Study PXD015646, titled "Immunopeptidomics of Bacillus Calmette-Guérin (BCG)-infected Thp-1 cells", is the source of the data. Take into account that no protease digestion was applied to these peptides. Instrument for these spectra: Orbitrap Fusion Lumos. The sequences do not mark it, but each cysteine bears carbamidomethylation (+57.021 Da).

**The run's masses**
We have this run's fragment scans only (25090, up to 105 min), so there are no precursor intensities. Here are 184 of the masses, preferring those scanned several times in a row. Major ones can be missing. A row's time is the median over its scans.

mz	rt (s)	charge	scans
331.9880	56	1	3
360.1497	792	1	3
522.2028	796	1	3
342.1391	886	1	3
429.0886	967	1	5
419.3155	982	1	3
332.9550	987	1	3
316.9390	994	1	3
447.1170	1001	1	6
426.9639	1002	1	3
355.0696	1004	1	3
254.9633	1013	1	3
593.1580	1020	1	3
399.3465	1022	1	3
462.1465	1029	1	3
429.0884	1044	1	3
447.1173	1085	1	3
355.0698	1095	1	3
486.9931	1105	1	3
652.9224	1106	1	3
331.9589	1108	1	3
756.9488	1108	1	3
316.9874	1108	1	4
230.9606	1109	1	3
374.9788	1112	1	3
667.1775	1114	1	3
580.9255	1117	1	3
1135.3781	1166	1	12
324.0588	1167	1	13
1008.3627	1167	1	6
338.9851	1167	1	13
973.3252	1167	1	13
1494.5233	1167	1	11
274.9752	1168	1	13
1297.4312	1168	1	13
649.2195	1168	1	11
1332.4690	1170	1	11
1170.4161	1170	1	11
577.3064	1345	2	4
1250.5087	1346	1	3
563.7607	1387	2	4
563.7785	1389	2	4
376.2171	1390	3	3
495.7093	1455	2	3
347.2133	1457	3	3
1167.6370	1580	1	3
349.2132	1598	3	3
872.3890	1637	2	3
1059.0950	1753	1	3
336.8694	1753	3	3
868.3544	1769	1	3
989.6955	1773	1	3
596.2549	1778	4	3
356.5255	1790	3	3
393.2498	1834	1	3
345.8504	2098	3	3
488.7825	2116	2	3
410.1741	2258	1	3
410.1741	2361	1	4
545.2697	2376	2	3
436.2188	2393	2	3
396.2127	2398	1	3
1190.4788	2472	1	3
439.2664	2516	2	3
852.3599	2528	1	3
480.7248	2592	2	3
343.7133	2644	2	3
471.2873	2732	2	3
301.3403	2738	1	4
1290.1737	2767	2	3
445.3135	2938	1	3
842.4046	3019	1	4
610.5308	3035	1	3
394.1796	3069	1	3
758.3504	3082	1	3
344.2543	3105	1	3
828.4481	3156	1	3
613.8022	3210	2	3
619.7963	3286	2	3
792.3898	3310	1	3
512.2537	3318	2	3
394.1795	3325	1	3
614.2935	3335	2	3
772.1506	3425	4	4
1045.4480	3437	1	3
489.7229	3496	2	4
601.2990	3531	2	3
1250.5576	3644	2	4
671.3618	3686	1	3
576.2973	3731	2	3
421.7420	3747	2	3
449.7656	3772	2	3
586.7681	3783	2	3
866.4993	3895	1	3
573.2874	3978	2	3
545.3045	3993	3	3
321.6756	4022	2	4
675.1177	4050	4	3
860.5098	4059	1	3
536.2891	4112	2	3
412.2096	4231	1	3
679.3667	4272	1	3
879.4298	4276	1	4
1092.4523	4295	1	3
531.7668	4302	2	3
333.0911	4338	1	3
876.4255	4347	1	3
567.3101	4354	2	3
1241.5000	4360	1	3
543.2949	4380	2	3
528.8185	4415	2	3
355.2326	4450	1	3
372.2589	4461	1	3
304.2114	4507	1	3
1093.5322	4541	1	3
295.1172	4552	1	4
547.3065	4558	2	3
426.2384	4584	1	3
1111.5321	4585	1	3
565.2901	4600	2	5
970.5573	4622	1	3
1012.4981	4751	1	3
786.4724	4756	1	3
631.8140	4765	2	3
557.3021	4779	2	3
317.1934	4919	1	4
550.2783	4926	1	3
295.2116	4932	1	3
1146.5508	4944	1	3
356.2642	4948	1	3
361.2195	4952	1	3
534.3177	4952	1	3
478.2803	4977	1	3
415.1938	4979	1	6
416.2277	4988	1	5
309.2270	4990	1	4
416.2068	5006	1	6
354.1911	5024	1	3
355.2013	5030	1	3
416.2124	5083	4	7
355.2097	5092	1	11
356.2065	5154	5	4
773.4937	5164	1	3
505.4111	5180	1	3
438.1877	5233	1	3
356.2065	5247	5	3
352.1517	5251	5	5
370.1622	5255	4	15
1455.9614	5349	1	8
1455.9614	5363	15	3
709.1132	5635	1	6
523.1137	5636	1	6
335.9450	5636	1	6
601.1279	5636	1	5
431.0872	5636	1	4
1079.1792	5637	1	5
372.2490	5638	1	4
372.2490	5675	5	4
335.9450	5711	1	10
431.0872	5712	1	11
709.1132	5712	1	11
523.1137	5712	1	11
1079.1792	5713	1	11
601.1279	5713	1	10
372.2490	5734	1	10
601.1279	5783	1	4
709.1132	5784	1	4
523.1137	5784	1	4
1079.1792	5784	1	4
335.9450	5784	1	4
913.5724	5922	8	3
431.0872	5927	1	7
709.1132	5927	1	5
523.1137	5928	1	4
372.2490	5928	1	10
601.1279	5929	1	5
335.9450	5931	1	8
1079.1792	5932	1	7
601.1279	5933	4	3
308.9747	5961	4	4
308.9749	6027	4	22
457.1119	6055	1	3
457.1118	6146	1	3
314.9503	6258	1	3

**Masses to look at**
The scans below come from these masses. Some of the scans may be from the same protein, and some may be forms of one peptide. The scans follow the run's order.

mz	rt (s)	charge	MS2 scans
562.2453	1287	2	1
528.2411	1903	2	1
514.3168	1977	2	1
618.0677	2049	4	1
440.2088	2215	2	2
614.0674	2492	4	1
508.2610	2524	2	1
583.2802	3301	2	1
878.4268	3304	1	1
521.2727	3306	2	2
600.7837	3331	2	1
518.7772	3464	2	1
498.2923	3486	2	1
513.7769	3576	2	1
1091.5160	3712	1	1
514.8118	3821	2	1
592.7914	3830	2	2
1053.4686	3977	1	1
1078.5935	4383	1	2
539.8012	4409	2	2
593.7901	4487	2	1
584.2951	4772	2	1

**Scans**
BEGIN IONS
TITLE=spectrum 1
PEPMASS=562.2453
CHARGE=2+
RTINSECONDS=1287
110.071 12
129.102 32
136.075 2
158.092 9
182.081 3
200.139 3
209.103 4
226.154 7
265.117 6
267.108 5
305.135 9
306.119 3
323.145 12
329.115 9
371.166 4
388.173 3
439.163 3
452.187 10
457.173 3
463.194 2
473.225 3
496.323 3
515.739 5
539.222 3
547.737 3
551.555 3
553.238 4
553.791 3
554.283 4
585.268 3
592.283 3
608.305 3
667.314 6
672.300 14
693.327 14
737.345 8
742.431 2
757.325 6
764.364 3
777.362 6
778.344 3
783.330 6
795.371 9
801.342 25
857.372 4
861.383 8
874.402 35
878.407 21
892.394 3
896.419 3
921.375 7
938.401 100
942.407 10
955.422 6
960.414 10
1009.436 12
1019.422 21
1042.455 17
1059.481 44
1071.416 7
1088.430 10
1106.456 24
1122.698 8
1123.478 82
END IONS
Ranked matches:
#1 NAHESKQM[Oxidation]Y - high, 99%
From: Synaptogyrin-2 (SYNGR2, O43760, Homo sapiens)
Fragment assignments: 110.071 -> immonium H, 136.075 -> immonium Y, 158.092 -> a2, 182.081 -> y1, 265.117 -> y2-CH4SO, 305.135 -> b3-H2O, 306.119 -> b3-NH3, 323.145 -> b3, 329.115 -> y2, 439.163 -> y3-H2O, 452.187 -> b4, 457.173 -> y3, 463.194 -> b8-NH3^2+, 539.222 -> b5, 553.238 -> precursor-H2O^2+, 585.268 -> y4, 608.305 -> y5-CH4SO, 667.314 -> b6, 672.300 -> y5, 737.345 -> y6-CH4SO, 777.362 -> b7-H2O, 778.344 -> b7-NH3, 783.330 -> y6-H2O, 795.371 -> b7, 801.342 -> y6, 874.402 -> y7-CH4SO, 878.407 -> b8-CH4SO, 921.375 -> y7-NH3, 938.401 -> y7, 942.407 -> b8, 1009.436 -> y8, 1123.478 -> precursor

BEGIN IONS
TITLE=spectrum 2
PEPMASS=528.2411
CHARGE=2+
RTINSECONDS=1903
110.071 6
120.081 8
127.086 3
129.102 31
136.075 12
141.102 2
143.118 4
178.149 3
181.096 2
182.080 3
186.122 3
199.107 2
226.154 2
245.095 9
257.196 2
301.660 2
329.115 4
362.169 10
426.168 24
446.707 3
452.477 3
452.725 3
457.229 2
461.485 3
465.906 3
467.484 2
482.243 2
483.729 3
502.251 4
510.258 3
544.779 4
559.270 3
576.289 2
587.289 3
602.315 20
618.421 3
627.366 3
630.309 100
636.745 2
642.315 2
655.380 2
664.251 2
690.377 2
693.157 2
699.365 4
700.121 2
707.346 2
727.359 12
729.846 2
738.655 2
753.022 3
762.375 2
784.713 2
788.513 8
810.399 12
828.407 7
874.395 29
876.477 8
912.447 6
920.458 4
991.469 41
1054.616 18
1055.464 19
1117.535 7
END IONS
Ranked matches:
#1 [Gln->pyro-Glu]-QPRHGAPM[Oxidation]Y - high, 99%
From: Adenosine 3'-phospho 5'-phosphosulfate transporter 1 (SLC35B2, Q8TB61, Homo sapiens)
Fragment assignments: 110.071 -> immonium H, 136.075 -> immonium Y, 181.096 -> a2, 182.080 -> y1, 329.115 -> y2, 362.169 -> y3-CH4SO, 426.168 -> y3, 502.251 -> b4, 559.270 -> b5, 602.315 -> a6, 630.309 -> b6, 699.365 -> a7, 727.359 -> b7, 810.399 -> b8-CH4SO, 874.395 -> b8, 1055.464 -> precursor

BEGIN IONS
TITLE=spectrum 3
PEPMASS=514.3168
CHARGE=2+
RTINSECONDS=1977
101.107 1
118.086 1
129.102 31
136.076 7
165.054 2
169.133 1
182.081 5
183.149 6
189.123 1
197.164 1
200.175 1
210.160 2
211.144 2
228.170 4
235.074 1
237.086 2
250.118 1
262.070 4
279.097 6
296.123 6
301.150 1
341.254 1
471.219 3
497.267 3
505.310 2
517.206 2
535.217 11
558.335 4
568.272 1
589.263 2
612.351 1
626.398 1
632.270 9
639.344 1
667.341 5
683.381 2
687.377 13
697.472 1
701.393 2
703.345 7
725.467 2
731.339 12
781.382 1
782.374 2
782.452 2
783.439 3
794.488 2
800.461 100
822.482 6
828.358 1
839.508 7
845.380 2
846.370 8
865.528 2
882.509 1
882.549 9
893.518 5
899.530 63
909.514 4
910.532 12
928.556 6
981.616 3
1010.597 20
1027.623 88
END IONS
Ranked matches:
#1 KVLERVNAV - high, 99%
From: Proteasome activator complex subunit 2 (PSME2, Q9UL46, Homo sapiens)
Fragment assignments: 101.107 -> a1, 118.086 -> y1, 189.123 -> y2, 200.175 -> a2, 210.160 -> b2-H2O, 211.144 -> b2-NH3, 228.170 -> b2, 341.254 -> b3, 505.310 -> precursor-H2O^2+, 558.335 -> y5, 626.398 -> b5, 687.377 -> y6, 697.472 -> a6, 725.467 -> b6, 782.452 -> y7-H2O, 783.439 -> y7-NH3, 800.461 -> y7, 822.482 -> b7-NH3, 839.508 -> b7, 882.509 -> y8-NH3, 893.518 -> b8-NH3, 899.530 -> y8, 1027.623 -> precursor
Further peaks fit a co-eluting peptide: SM[Oxidation]KGDPVNY/2 at m/z 513.73, with 182.081 -> y1, 235.074 -> b2, 296.123 -> y2, 535.217 -> b5, 632.270 -> b6, 731.339 -> b7, 845.380 -> b8

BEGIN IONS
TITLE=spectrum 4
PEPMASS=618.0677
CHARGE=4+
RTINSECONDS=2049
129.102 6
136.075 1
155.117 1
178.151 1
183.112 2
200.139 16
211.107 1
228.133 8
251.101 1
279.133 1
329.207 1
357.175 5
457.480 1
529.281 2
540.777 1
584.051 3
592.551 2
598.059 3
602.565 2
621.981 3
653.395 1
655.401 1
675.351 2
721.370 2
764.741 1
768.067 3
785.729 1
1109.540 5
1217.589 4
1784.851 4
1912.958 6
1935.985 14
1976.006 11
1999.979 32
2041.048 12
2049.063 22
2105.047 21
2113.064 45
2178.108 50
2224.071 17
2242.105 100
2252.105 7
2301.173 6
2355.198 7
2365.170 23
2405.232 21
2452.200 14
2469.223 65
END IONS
Ranked matches:
#1 NLELSKFRM[Oxidation]PQPSSGRESPRH - fairly high, 90%
From: NADH dehydrogenase [ubiquinone] flavoprotein 3, mitochondrial (NDUFV3, P56181, Homo sapiens)
Fragment assignments: 200.139 -> a2, 211.107 -> b2-NH3, 228.133 -> b2, 357.175 -> b3, 785.729 -> y20^3+, 1109.540 -> y10, 1784.851 -> y15, 1912.958 -> y16, 1935.985 -> y17-CH4SO, 1999.979 -> y17, 2049.063 -> y18-CH4SO, 2113.064 -> y18, 2178.108 -> y19-CH4SO, 2242.105 -> y19, 2355.198 -> y20, 2469.223 -> precursor

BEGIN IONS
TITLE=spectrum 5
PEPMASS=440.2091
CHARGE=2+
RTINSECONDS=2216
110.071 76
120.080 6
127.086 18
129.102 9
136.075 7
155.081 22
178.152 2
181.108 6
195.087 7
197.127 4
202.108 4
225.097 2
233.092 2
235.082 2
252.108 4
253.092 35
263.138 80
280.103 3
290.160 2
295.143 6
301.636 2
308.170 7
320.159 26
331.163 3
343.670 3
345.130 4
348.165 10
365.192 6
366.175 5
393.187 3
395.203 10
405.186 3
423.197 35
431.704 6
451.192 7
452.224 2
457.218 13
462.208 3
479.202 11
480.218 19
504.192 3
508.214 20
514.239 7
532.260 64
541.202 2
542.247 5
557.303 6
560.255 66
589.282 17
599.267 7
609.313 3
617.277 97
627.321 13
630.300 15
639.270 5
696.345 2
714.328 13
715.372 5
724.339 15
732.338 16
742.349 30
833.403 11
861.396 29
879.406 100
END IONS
Ranked matches:
#1 HDLGHGPF - high, 99%
From: Deoxynucleoside triphosphate triphosphohydrolase SAMHD1 (SAMHD1, Q9Y3Z3, Homo sapiens)
Fragment assignments: 110.071 -> immonium H, 120.080 -> immonium F, 127.086 -> internal GP-CO, 155.081 -> internal GP, 195.087 -> internal GH, 225.097 -> a2, 235.082 -> b2-H2O, 252.108 -> internal GHG, 253.092 -> b2, 263.138 -> y2, 308.170 -> internal LGH, 320.159 -> y3, 348.165 -> b3-H2O, 365.192 -> internal LGHG, 366.175 -> b3, 395.203 -> a4, 405.186 -> b4-H2O, 423.197 -> b4, 457.218 -> y4, 514.239 -> y5, 532.260 -> a5, 542.247 -> b5-H2O, 560.255 -> b5, 589.282 -> a6, 599.267 -> b6-H2O, 617.277 -> b6, 627.321 -> y6, 714.328 -> b7, 724.339 -> y7-H2O, 742.349 -> y7, 879.406 -> precursor

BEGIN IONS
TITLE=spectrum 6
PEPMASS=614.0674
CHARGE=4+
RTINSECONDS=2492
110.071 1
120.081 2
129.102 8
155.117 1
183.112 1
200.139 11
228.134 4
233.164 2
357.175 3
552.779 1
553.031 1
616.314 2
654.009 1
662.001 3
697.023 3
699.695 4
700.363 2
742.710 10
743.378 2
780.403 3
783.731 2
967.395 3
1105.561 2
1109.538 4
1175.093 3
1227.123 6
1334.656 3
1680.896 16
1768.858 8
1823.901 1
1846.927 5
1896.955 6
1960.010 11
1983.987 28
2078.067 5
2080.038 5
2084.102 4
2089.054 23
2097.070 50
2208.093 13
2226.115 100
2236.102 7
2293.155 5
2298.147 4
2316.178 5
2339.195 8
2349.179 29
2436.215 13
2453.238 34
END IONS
Compared with scan 4, the neutral mass is about 16.00 Da lighter. Recurring here: scan 4's b2, b3 and y10. Moved by the same mass: scan 4's y15 to 1768.858, y16 to 1896.955, y17 to 1983.987, y18 to 2097.070, y19 to 2226.115.
Ranked matches:
#1 NLELSKFRMPQPSSGRESPRH - fairly high, 90%
From: NADH dehydrogenase [ubiquinone] flavoprotein 3, mitochondrial (NDUFV3, P56181, Homo sapiens)
Fragment assignments: 110.071 -> immonium H, 120.081 -> immonium F, 200.139 -> a2, 228.134 -> b2, 357.175 -> b3, 662.001 -> y17^3+, 699.695 -> y18^3+, 742.710 -> y19^3+, 780.403 -> y20^3+, 1109.538 -> y10, 1227.123 -> precursor^2+, 1334.656 -> y12, 1768.858 -> y15, 1896.955 -> y16, 1983.987 -> y17, 2080.038 -> y18-NH3, 2097.070 -> y18, 2208.093 -> y19-H2O, 2226.115 -> y19, 2339.195 -> y20, 2453.238 -> precursor

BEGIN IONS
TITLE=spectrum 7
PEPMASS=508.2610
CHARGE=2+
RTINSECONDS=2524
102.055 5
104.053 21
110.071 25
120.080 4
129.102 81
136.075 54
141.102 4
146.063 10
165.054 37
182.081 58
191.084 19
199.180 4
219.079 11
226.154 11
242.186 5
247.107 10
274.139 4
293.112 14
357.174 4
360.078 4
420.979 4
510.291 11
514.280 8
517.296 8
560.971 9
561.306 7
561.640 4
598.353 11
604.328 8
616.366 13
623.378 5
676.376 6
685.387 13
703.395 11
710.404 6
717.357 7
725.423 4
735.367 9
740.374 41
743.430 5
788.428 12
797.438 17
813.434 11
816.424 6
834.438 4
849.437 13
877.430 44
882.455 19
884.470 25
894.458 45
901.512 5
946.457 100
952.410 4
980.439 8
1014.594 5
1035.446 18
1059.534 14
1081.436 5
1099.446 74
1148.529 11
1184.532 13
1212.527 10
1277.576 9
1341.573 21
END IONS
Ranked matches:
#1 MSSSIKTVY - high, 99%
From: Core histone macro-H2A.1 (MACROH2A1, O75367, Homo sapiens)
Fragment assignments: 104.053 -> immonium M, 136.075 -> immonium Y, 182.081 -> y1, 191.084 -> a2, 219.079 -> b2, 510.291 -> y4, 623.378 -> y5, 710.404 -> y6, 717.357 -> b7-H2O, 735.367 -> b7, 797.438 -> y7, 816.424 -> b8-H2O, 834.438 -> b8, 884.470 -> y8

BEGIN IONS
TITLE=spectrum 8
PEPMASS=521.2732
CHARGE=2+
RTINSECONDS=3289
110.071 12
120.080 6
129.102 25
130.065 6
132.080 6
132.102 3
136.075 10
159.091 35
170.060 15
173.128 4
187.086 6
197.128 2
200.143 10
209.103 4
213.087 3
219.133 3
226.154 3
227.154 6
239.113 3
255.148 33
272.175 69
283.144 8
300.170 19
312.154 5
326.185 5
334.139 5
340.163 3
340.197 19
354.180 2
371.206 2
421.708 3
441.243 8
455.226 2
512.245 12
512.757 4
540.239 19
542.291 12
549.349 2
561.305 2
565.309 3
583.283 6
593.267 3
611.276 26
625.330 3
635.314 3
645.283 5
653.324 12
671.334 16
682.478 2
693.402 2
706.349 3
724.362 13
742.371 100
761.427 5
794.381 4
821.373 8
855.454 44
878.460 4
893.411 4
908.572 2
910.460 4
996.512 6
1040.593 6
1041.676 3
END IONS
Ranked matches:
#1 WLAETTHAL - high, 99%
From: Bifunctional glutamate/proline--tRNA ligase (EPRS1, P07814, Homo sapiens)
Fragment assignments: 110.071 -> immonium H, 132.102 -> y1, 159.091 -> immonium W, 209.103 -> internal HA, 239.113 -> internal TH, 272.175 -> a2, 300.170 -> b2, 340.163 -> internal TTH, 340.197 -> y3, 371.206 -> b3, 441.243 -> y4, 512.757 -> precursor-NH3^2+, 542.291 -> y5, 583.283 -> b5-H2O, 653.324 -> y6-H2O, 671.334 -> y6, 724.362 -> y7-H2O, 742.371 -> y7, 855.454 -> y8

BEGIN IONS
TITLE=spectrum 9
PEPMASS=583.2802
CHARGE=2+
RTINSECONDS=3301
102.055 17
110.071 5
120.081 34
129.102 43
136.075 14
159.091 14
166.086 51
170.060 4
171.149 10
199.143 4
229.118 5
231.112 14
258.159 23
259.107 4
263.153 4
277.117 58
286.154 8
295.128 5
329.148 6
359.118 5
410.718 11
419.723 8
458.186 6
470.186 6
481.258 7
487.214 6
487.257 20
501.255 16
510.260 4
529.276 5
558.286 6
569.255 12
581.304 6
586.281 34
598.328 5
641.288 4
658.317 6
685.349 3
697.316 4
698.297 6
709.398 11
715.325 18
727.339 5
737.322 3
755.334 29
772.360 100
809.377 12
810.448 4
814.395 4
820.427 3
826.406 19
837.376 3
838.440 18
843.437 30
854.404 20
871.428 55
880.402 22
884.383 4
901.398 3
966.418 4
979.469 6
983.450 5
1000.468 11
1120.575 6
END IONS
Ranked matches:
#1 WVKDENVEF - high, 99%
From: Sodium channel modifier 1 (SCNM1, Q9BWG6, Homo sapiens)
Fragment assignments: 102.055 -> immonium E, 120.081 -> immonium F, 159.091 -> immonium W, 166.086 -> y1, 229.118 -> internal VE, 258.159 -> a2, 277.117 -> y2-H2O, 286.154 -> b2, 295.128 -> y2, 359.118 -> internal DEN, 458.186 -> internal DENV, 487.214 -> internal KDEN, 529.276 -> b4, 641.288 -> b5-NH3, 658.317 -> b5, 755.334 -> b6-NH3, 772.360 -> b6, 843.437 -> a7, 854.404 -> b7-NH3, 871.428 -> b7, 880.402 -> y7, 979.469 -> y8, 983.450 -> b8-NH3, 1000.468 -> b8

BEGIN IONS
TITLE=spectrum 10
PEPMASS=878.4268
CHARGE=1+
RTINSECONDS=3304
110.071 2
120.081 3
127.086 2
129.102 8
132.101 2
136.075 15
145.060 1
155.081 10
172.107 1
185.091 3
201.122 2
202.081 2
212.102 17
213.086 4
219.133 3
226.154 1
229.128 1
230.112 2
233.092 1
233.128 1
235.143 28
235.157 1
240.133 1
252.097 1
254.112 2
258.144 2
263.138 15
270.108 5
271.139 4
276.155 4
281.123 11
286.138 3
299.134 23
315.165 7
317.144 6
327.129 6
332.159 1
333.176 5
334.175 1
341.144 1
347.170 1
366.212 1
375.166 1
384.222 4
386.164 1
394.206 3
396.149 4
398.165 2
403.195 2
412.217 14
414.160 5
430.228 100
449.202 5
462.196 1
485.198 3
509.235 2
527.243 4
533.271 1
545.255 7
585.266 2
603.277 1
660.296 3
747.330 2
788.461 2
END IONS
Ranked matches:
#1 YVADPGGSL - high, 99%
From: Zinc finger and BTB domain-containing protein 38 (ZBTB38, Q8NAP3, Homo sapiens)
Fragment assignments: 127.086 -> internal PG-CO, 132.101 -> y1, 136.075 -> immonium Y, 145.060 -> internal GS, 155.081 -> internal PG, 185.091 -> internal DP-CO, 201.122 -> y2-H2O, 202.081 -> internal GGS, 212.102 -> internal PGG, 213.086 -> internal DP, 219.133 -> y2, 235.143 -> a2, 258.144 -> y3-H2O, 263.138 -> b2, 270.108 -> internal DPG, 276.155 -> y3, 286.138 -> internal VAD, 299.134 -> internal PGGS, 315.165 -> y4-H2O, 327.129 -> internal DPGG, 333.176 -> y4, 334.175 -> b3, 341.144 -> internal ADPG, 412.217 -> y5-H2O, 430.228 -> y5, 449.202 -> b4, 527.243 -> y6-H2O, 545.255 -> y6, 585.266 -> b6-H2O, 603.277 -> b6, 660.296 -> b7, 747.330 -> b8

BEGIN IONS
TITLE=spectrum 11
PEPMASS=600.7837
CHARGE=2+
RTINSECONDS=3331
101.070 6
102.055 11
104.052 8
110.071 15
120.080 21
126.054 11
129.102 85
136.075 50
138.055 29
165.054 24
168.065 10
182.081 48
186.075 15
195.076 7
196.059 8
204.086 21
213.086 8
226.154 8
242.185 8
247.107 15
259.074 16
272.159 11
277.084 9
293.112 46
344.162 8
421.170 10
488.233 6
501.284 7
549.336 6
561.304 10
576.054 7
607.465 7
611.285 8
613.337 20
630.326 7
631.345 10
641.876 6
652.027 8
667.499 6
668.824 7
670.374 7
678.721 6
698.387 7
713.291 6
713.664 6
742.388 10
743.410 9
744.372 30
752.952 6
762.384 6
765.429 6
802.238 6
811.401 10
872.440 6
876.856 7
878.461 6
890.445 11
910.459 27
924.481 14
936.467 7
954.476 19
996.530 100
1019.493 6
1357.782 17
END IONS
Ranked matches:
#1 EM[Oxidation]IKIMQEY - high, 99%
From: Transmembrane protein 94 (TMEM94, Q12767, Homo sapiens)
Fragment assignments: 101.070 -> immonium Q, 102.055 -> a1, 104.052 -> immonium M, 136.075 -> immonium Y, 182.081 -> y1, 213.086 -> b2-CH4SO, 259.074 -> b2-H2O, 277.084 -> b2, 293.112 -> y2-H2O, 421.170 -> y3-H2O, 501.284 -> internal KIMQ, 613.337 -> b5-H2O, 631.345 -> b5, 698.387 -> b6-CH4SO, 744.372 -> b6-H2O, 762.384 -> b6, 811.401 -> y6, 872.440 -> b7-H2O, 890.445 -> b7, 924.481 -> y7, 1019.493 -> b8

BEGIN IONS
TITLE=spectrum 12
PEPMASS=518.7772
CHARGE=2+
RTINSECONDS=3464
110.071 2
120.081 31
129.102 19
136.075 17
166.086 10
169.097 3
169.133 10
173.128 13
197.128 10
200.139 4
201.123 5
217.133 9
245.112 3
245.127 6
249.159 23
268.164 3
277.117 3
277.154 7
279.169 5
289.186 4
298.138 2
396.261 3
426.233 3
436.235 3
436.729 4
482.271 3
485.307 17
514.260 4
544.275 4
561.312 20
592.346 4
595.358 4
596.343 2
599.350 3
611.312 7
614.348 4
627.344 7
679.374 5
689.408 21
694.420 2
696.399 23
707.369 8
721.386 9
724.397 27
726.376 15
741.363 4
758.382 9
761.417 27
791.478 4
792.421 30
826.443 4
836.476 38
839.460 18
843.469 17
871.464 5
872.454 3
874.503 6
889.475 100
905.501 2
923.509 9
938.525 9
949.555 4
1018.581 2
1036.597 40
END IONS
Ranked matches:
#1 FPAEKGQLF - high, 99%
From: CREB-regulated transcription coactivator 2 (CRTC2, Q53ET0, Homo sapiens)
Fragment assignments: 120.081 -> immonium F, 166.086 -> y1, 217.133 -> a2, 245.127 -> b2, 279.169 -> y2, 298.138 -> internal PAE, 426.233 -> internal PAEK, 436.235 -> b8^2+, 436.729 -> y8-NH3^2+, 592.346 -> y5, 611.312 -> internal PAEKGQ, 721.386 -> y6, 758.382 -> b7, 792.421 -> y7, 843.469 -> a8, 871.464 -> b8, 872.454 -> y8-NH3, 889.475 -> y8

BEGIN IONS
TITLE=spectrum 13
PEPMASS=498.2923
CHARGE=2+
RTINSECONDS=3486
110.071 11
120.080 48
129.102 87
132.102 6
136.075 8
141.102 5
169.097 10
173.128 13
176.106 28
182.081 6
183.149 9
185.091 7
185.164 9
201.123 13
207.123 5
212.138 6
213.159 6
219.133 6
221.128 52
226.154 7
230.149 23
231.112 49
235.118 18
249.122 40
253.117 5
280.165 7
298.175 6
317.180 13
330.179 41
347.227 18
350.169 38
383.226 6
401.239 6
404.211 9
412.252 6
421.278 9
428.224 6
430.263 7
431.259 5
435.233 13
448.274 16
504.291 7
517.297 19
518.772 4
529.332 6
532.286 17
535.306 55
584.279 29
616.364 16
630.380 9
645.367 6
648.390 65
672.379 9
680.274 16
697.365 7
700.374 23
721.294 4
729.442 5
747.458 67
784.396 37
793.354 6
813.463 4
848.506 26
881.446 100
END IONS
Ranked matches:
#1 FTVLSTKSL - high, 99%
From: Core histone macro-H2A.1 (MACROH2A1, O75367, Homo sapiens)
Fragment assignments: 120.080 -> immonium F, 132.102 -> y1, 185.164 -> internal VL-CO, 201.123 -> y2-H2O, 212.138 -> internal TK-H2O, 213.159 -> internal VL, 219.133 -> y2, 221.128 -> a2, 230.149 -> internal TK, 231.112 -> b2-H2O, 249.122 -> b2, 317.180 -> internal STK, 330.179 -> b3-H2O, 347.227 -> y3, 401.239 -> internal TVLS, 404.211 -> internal STKS, 430.263 -> y4-H2O, 448.274 -> y4, 517.297 -> y5-H2O, 535.306 -> y5, 630.380 -> y6-H2O, 648.390 -> y6, 729.442 -> y7-H2O, 747.458 -> y7, 848.506 -> y8
Further peaks fit a co-eluting peptide: LPSLPHPAY/2 at m/z 497.77, with 182.081 -> y1, 253.117 -> y2, 298.175 -> b3, 350.169 -> y3, 584.279 -> y5, 645.367 -> b6, 697.365 -> y6, 784.396 -> y7, 813.463 -> b8, 881.446 -> y8

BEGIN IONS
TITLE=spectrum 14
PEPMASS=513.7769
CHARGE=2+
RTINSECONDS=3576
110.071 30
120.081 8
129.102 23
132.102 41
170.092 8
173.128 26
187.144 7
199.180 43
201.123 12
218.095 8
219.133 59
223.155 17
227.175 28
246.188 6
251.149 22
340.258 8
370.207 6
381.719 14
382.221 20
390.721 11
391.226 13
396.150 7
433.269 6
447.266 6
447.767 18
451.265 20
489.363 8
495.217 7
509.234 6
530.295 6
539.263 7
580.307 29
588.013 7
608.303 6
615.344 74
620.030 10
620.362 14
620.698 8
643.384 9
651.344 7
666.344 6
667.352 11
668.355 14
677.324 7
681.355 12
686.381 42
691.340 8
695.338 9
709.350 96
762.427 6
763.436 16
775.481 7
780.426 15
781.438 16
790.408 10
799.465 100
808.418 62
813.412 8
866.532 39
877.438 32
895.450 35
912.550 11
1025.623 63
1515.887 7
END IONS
Ranked matches:
#1 SLLHEEVSL - high, 99%
From: TATA box-binding protein-associated factor RNA polymerase I subunit B (TAF1B, Q53T94, Homo sapiens)
Fragment assignments: 110.071 -> immonium H, 132.102 -> y1, 173.128 -> a2, 201.123 -> b2, 219.133 -> y2, 396.150 -> internal HEE, 451.265 -> b4, 495.217 -> internal HEEV, 509.234 -> internal LHEE, 580.307 -> b5, 681.355 -> a6, 691.340 -> b6-H2O, 695.338 -> y6-H2O, 709.350 -> b6, 780.426 -> a7, 790.408 -> b7-H2O, 808.418 -> b7, 877.438 -> b8-H2O, 895.450 -> b8

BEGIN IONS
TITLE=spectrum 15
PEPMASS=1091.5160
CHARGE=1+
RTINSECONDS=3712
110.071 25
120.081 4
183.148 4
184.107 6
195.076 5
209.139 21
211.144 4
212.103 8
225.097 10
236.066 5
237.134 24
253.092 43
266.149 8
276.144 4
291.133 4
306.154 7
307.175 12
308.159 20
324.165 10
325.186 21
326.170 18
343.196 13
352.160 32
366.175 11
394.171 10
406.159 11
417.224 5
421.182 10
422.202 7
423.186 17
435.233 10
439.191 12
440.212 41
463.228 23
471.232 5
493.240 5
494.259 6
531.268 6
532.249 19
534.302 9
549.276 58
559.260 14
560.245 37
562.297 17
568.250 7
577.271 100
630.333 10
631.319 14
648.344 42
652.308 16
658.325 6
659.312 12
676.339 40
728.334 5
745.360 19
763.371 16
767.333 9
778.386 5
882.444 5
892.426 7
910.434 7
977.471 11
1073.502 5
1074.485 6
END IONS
Ranked matches:
#1 NPIDHVSFY - high, 99%
From: Deoxynucleoside triphosphate triphosphohydrolase SAMHD1 (SAMHD1, Q9Y3Z3, Homo sapiens)
Fragment assignments: 110.071 -> immonium H, 120.081 -> immonium F, 183.148 -> internal PI-CO, 184.107 -> a2, 209.139 -> internal HV-CO, 211.144 -> internal PI, 212.103 -> b2, 225.097 -> internal DH-CO, 237.134 -> internal HV, 253.092 -> internal DH, 306.154 -> internal HVS-H2O, 324.165 -> internal HVS, 325.186 -> b3, 326.170 -> internal PID, 352.160 -> internal DHV, 366.175 -> internal IDH, 422.202 -> b4-H2O, 423.186 -> b4-NH3, 439.191 -> internal DHVS, 440.212 -> b4, 463.228 -> internal PIDH, 471.232 -> internal HVSF, 549.276 -> a5, 559.260 -> b5-H2O, 560.245 -> b5-NH3, 562.297 -> internal PIDHV, 577.271 -> b5, 648.344 -> a6, 652.308 -> y5, 658.325 -> b6-H2O, 659.312 -> b6-NH3, 676.339 -> b6, 745.360 -> b7-H2O, 763.371 -> b7, 767.333 -> y6, 882.444 -> a8, 892.426 -> b8-H2O, 910.434 -> b8, 977.471 -> y8, 1073.502 -> precursor-H2O, 1074.485 -> precursor-NH3

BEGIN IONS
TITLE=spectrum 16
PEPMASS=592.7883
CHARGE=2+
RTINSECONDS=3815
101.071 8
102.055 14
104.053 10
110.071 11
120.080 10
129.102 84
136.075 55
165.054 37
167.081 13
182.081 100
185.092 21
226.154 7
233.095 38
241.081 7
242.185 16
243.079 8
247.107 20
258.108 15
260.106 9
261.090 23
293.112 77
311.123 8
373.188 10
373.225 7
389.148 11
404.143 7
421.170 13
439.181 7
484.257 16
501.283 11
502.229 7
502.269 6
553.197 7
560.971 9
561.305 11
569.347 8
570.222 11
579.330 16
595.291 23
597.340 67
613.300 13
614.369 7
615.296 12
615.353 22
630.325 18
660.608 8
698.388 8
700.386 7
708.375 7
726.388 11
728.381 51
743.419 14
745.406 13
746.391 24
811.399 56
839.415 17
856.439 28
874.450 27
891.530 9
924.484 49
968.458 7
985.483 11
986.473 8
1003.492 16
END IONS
Relative to scan 11, this peptide measures about 15.99 Da lighter. Recurring here: scan 11's y1, y6 and y7. Moved by the same mass: scan 11's b2 to 261.090, b5 to 615.353, b6 to 746.391, b7 to 874.450, b8 to 1003.492.
Ranked matches:
#1 EMIKIMQEY - high, 99%
From: Transmembrane protein 94 (TMEM94, Q12767, Homo sapiens)
Fragment assignments: 101.071 -> immonium Q, 102.055 -> a1, 104.053 -> immonium M, 136.075 -> immonium Y, 182.081 -> y1, 233.095 -> a2, 242.185 -> internal IK, 243.079 -> b2-H2O, 258.108 -> internal QE, 260.106 -> internal MQ, 261.090 -> b2, 293.112 -> y2-H2O, 311.123 -> y2, 373.188 -> internal IMQ, 373.225 -> internal MIK, 389.148 -> internal MQE, 421.170 -> y3-H2O, 439.181 -> y3, 484.257 -> b4-H2O, 501.283 -> internal KIMQ, 502.229 -> internal IMQE, 502.269 -> b4, 553.197 -> y4-NH3, 570.222 -> y4, 597.340 -> b5-H2O, 615.353 -> b5, 728.381 -> b6-H2O, 746.391 -> b6, 811.399 -> y6, 856.439 -> b7-H2O, 874.450 -> b7, 924.484 -> y7, 985.483 -> b8-H2O, 986.473 -> b8-NH3, 1003.492 -> b8

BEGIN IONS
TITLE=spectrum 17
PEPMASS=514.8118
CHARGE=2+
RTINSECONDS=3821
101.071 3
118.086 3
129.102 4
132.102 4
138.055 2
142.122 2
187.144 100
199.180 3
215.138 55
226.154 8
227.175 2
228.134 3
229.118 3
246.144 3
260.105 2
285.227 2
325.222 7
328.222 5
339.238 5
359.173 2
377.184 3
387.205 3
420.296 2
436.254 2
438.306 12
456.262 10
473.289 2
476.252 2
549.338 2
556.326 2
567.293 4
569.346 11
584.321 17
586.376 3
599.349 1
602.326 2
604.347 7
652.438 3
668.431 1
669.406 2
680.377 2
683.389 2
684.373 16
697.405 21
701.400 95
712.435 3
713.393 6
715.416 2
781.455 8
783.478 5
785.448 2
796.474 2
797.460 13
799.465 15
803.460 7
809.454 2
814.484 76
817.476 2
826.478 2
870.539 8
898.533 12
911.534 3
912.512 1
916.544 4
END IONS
Ranked matches:
#1 TILPKVMQV - high, 99%
From: Microfibrillar-associated protein 1 (MFAP1, P55081, Homo sapiens)
Fragment assignments: 101.071 -> immonium Q, 118.086 -> y1, 187.144 -> a2, 199.180 -> internal IL-CO, 215.138 -> b2, 226.154 -> internal PK, 227.175 -> internal IL, 228.134 -> y2-H2O, 229.118 -> y2-NH3, 246.144 -> y2, 260.105 -> internal MQ, 325.222 -> internal PKV, 328.222 -> b3, 339.238 -> internal LPK, 359.173 -> y3-H2O, 377.184 -> y3, 438.306 -> internal LPKV, 456.262 -> internal PKVM, 476.252 -> y4, 584.321 -> internal PKVMQ, 604.347 -> y5, 652.438 -> b6, 684.373 -> y6-NH3, 701.400 -> y6, 783.478 -> b7, 797.460 -> y7-NH3, 814.484 -> y7, 911.534 -> b8

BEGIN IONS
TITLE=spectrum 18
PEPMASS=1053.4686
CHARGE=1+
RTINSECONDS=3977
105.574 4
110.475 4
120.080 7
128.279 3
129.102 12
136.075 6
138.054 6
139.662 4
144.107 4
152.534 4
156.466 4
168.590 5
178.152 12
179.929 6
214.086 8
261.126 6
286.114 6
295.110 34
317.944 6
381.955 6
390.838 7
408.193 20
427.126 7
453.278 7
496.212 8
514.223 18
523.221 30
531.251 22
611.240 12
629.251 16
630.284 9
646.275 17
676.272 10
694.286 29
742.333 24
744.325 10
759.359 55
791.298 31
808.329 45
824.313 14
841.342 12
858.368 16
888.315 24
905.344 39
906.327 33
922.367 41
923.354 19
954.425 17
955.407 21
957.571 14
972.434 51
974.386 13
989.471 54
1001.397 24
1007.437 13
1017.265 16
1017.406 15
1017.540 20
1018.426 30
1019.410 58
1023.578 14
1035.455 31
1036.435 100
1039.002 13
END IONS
Ranked matches:
#1 FM[Oxidation]LDGNNNL - high, 99%
From: E3 ubiquitin-protein ligase Praja-1 (PJA1, Q8NG27, Homo sapiens) (or a close relative)
Fragment assignments: 120.080 -> immonium F, 261.126 -> internal M[Oxidation]L, 286.114 -> internal GNN, 295.110 -> b2, 408.193 -> b3, 514.223 -> y5-NH3, 523.221 -> b4, 531.251 -> y5, 629.251 -> y6-NH3, 630.284 -> b6-CH4SO, 646.275 -> y6, 676.272 -> b6-H2O, 694.286 -> b6, 742.333 -> y7-NH3, 744.325 -> b7-CH4SO, 759.359 -> y7, 791.298 -> b7-NH3, 808.329 -> b7, 858.368 -> b8-CH4SO, 905.344 -> b8-NH3, 922.367 -> b8, 989.471 -> precursor-CH4SO, 1035.455 -> precursor-H2O, 1036.435 -> precursor-NH3

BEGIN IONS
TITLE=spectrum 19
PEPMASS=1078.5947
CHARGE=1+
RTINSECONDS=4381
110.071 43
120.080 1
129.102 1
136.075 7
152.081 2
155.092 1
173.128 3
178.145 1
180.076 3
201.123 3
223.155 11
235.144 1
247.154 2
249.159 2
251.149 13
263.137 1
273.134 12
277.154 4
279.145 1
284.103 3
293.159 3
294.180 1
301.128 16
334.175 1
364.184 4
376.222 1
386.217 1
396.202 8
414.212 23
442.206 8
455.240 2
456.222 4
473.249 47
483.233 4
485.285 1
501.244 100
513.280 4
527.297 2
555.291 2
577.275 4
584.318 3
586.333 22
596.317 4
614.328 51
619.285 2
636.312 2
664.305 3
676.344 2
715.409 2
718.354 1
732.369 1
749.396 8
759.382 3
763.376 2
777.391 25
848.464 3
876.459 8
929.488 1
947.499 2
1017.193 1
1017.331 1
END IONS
Ranked matches:
#1 SLYHIYVAL - high, 99%
From: Heme oxygenase 1 (HMOX1, P09601, Homo sapiens)
Fragment assignments: 110.071 -> immonium H, 136.075 -> immonium Y, 173.128 -> a2, 201.123 -> b2, 223.155 -> internal HI-CO, 235.144 -> internal YV-CO, 249.159 -> internal LY-CO, 251.149 -> internal HI, 263.137 -> internal YV, 273.134 -> internal YH-CO, 277.154 -> internal LY, 301.128 -> internal YH, 334.175 -> internal YVA, 364.184 -> b3, 376.222 -> internal IYV, 414.212 -> internal LYH, 473.249 -> a4, 483.233 -> b4-H2O, 501.244 -> b4, 513.280 -> internal HIYV, 527.297 -> internal LYHI, 577.275 -> internal YHIY, 586.333 -> a5, 596.317 -> b5-H2O, 614.328 -> b5, 715.409 -> y6, 749.396 -> a6, 759.382 -> b6-H2O, 777.391 -> b6, 848.464 -> a7, 876.459 -> b7, 929.488 -> b8-H2O, 947.499 -> b8

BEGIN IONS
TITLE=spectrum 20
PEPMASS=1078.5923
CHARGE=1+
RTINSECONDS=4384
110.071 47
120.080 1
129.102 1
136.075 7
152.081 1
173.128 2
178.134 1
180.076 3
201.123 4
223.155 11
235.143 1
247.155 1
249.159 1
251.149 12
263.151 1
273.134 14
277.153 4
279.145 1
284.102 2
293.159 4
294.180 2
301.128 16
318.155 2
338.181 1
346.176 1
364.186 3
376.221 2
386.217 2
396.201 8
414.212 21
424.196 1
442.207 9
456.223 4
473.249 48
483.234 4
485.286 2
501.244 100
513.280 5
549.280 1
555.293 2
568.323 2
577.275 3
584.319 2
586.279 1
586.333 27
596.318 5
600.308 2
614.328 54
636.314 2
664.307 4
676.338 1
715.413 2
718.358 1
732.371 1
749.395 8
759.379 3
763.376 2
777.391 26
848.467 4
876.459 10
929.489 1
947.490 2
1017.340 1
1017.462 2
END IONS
Same precursor as scan 19 and at about the same time. The peaks in common include that scan's b2, b3, b4, b5, b6, b7, b8 and y6.
Ranked matches:
#1 SLYHIYVAL - high, 99%
From: Heme oxygenase 1 (HMOX1, P09601, Homo sapiens)
Fragment assignments: 110.071 -> immonium H, 136.075 -> immonium Y, 173.128 -> a2, 201.123 -> b2, 223.155 -> internal HI-CO, 249.159 -> internal LY-CO, 251.149 -> internal HI, 273.134 -> internal YH-CO, 277.153 -> internal LY, 301.128 -> internal YH, 364.186 -> b3, 376.221 -> internal IYV, 414.212 -> internal LYH, 473.249 -> a4, 483.234 -> b4-H2O, 501.244 -> b4, 513.280 -> internal HIYV, 577.275 -> internal YHIY, 586.333 -> a5, 596.318 -> b5-H2O, 614.328 -> b5, 715.413 -> y6, 749.395 -> a6, 759.379 -> b6-H2O, 777.391 -> b6, 848.467 -> a7, 876.459 -> b7, 929.489 -> b8-H2O, 947.490 -> b8

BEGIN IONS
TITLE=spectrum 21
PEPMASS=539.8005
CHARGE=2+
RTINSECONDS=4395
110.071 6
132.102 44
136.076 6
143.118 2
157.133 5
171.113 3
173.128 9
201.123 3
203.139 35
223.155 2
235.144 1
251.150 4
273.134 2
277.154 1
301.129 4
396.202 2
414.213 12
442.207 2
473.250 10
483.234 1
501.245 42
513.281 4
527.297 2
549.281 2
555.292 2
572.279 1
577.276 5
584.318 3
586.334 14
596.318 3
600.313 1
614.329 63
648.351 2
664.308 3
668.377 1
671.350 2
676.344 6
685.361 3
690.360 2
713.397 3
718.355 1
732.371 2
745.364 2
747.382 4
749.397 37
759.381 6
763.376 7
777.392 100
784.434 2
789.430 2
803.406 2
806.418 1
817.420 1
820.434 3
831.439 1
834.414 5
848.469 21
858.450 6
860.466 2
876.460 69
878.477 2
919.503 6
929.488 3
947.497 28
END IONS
The same neutral mass as scan 19, in a different charge state and at about the same time. Recurring here: scan 19's b2, b4, b5, b6, b7 and b8.
Ranked matches:
#1 SLYHIYVAL - high, 99%
From: Heme oxygenase 1 (HMOX1, P09601, Homo sapiens)
Fragment assignments: 110.071 -> immonium H, 132.102 -> y1, 136.076 -> immonium Y, 143.118 -> internal VA-CO, 171.113 -> internal VA, 173.128 -> a2, 201.123 -> b2, 203.139 -> y2, 223.155 -> internal HI-CO, 251.150 -> internal HI, 273.134 -> internal YH-CO, 277.154 -> internal LY, 301.129 -> internal YH, 414.213 -> internal LYH, 473.250 -> a4, 483.234 -> b4-H2O, 501.245 -> b4, 513.281 -> internal HIYV, 527.297 -> internal LYHI, 577.276 -> internal YHIY, 586.334 -> a5, 596.318 -> b5-H2O, 614.329 -> b5, 749.397 -> a6, 759.381 -> b6-H2O, 777.392 -> b6, 848.469 -> a7, 858.450 -> b7-H2O, 876.460 -> b7, 878.477 -> y7, 919.503 -> a8, 929.488 -> b8-H2O, 947.497 -> b8

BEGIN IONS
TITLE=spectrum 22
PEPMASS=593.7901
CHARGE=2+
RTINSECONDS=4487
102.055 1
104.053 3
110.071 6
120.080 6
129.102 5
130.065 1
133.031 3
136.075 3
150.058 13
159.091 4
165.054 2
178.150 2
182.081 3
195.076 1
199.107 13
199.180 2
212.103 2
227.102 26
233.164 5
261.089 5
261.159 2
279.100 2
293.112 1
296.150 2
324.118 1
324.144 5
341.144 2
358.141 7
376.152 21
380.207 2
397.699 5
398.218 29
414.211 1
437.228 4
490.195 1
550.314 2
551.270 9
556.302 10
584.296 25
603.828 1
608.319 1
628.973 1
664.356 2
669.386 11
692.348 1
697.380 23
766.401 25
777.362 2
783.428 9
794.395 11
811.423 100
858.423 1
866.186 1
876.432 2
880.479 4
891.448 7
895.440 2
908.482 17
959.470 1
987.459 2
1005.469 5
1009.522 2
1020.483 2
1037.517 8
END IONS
Ranked matches:
#1 FLHWINPEM - high, 99%
From: Protein SPATA31F3 (SPATA31F3, A6NFA0, Homo sapiens)
Fragment assignments: 102.055 -> immonium E, 104.053 -> immonium M, 110.071 -> immonium H, 120.080 -> immonium F, 150.058 -> y1, 159.091 -> immonium W, 199.107 -> internal PE-CO, 212.103 -> internal NP, 227.102 -> internal PE, 233.164 -> a2, 261.089 -> y2-H2O, 261.159 -> b2, 279.100 -> y2, 296.150 -> internal HW-CO, 324.144 -> internal HW, 341.144 -> internal NPE, 358.141 -> y3-H2O, 376.152 -> y3, 380.207 -> b3-H2O, 397.699 -> b6-NH3^2+, 398.218 -> b3, 414.211 -> internal WIN, 437.228 -> internal LHW, 490.195 -> y4, 550.314 -> internal LHWI, 551.270 -> internal HWIN, 556.302 -> a4, 584.296 -> b4, 669.386 -> a5, 697.380 -> b5, 783.428 -> a6, 794.395 -> b6-NH3, 811.423 -> b6, 880.479 -> a7, 891.448 -> b7-NH3, 908.482 -> b7, 1009.522 -> a8, 1020.483 -> b8-NH3, 1037.517 -> b8

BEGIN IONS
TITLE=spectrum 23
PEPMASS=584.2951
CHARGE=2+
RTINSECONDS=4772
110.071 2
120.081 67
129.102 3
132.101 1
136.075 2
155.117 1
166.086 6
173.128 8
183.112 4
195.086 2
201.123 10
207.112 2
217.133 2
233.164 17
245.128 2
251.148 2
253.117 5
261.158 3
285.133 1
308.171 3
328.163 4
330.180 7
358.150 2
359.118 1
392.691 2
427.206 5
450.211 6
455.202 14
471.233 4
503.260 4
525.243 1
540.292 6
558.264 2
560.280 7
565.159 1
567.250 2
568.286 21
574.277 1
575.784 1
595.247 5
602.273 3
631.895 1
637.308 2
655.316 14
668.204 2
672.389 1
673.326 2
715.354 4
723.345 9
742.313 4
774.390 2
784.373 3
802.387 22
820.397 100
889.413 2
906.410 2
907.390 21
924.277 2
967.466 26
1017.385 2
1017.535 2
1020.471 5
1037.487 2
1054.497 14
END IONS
Ranked matches:
#1 LSFPYGHLSF - high, 99%
From: Macrosialin (CD68, P34810, Homo sapiens)
Fragment assignments: 110.071 -> immonium H, 120.081 -> immonium F, 136.075 -> immonium Y, 166.086 -> y1, 173.128 -> a2, 183.112 -> b2-H2O, 195.086 -> internal GH, 201.123 -> b2, 217.133 -> internal FP-CO, 245.128 -> internal FP, 251.148 -> internal HL, 253.117 -> y2, 308.171 -> internal GHL, 330.180 -> b3-H2O, 358.150 -> internal YGH, 392.691 -> b7-H2O^2+, 455.202 -> internal PYGH, 471.233 -> internal YGHL, 503.260 -> y4, 560.280 -> y5, 568.286 -> internal PYGHL, 575.784 -> precursor-NH3^2+, 655.316 -> internal PYGHLS, 723.345 -> y6, 774.390 -> a7, 784.373 -> b7-H2O, 802.387 -> b7, 820.397 -> y7, 967.466 -> y8, 1054.497 -> y9

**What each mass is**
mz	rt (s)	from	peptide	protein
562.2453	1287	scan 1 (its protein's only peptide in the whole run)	NAHESKQM[Oxidation]Y	SYNGR2 (rests on one peptide)
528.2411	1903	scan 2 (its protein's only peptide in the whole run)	[Gln->pyro-Glu]-QPRHGAPM[Oxidation]Y	SLC35B2 (rests on one peptide)
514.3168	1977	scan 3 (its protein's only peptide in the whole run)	KVLERVNAV	PSME2 (rests on one peptide)
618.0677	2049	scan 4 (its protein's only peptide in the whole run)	NLELSKFRM[Oxidation]PQPSSGRESPRH	NDUFV3 (rests on one peptide)
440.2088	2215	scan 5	HDLGHGPF	SAMHD1
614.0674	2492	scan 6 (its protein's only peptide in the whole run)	NLELSKFRMPQPSSGRESPRH	NDUFV3 (rests on one peptide)
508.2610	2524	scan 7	MSSSIKTVY	MACROH2A1
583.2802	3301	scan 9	WVKDENVEF	SCNM1
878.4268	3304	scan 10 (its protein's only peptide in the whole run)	YVADPGGSL	ZBTB38 (rests on one peptide)
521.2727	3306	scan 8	WLAETTHAL	EPRS1
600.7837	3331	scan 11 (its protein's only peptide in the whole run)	EM[Oxidation]IKIMQEY	TMEM94 (rests on one peptide)
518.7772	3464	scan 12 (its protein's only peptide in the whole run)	FPAEKGQLF	CRTC2 (rests on one peptide)
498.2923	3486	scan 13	FTVLSTKSL	MACROH2A1
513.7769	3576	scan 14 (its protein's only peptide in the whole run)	SLLHEEVSL	TAF1B (rests on one peptide)
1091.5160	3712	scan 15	NPIDHVSFY	SAMHD1
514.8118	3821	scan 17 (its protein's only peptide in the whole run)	TILPKVMQV	MFAP1 (rests on one peptide)
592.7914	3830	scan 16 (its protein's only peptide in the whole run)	EMIKIMQEY	TMEM94 (rests on one peptide)
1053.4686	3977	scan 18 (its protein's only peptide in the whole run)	FM[Oxidation]LDGNNNL	PJA1 (or a close relative) (rests on one peptide)
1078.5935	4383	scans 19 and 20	SLYHIYVAL	HMOX1
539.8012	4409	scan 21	SLYHIYVAL	HMOX1
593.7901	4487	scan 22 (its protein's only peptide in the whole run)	FLHWINPEM	SPATA31F3 (rests on one peptide)
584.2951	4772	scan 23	LSFPYGHLSF	CD68

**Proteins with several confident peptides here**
- Scans 5 and 15: 2 peptides of Deoxynucleoside triphosphate triphosphohydrolase SAMHD1 (SAMHD1, Q9Y3Z3, Homo sapiens). These scans cover residues 206-213 and 513-521 of its 626 residues.
- Scans 7 and 13: 2 peptides of Core histone macro-H2A.1 (MACROH2A1, O75367, Homo sapiens). These scans cover residues 183-191 and 339-347 of its 369 residues.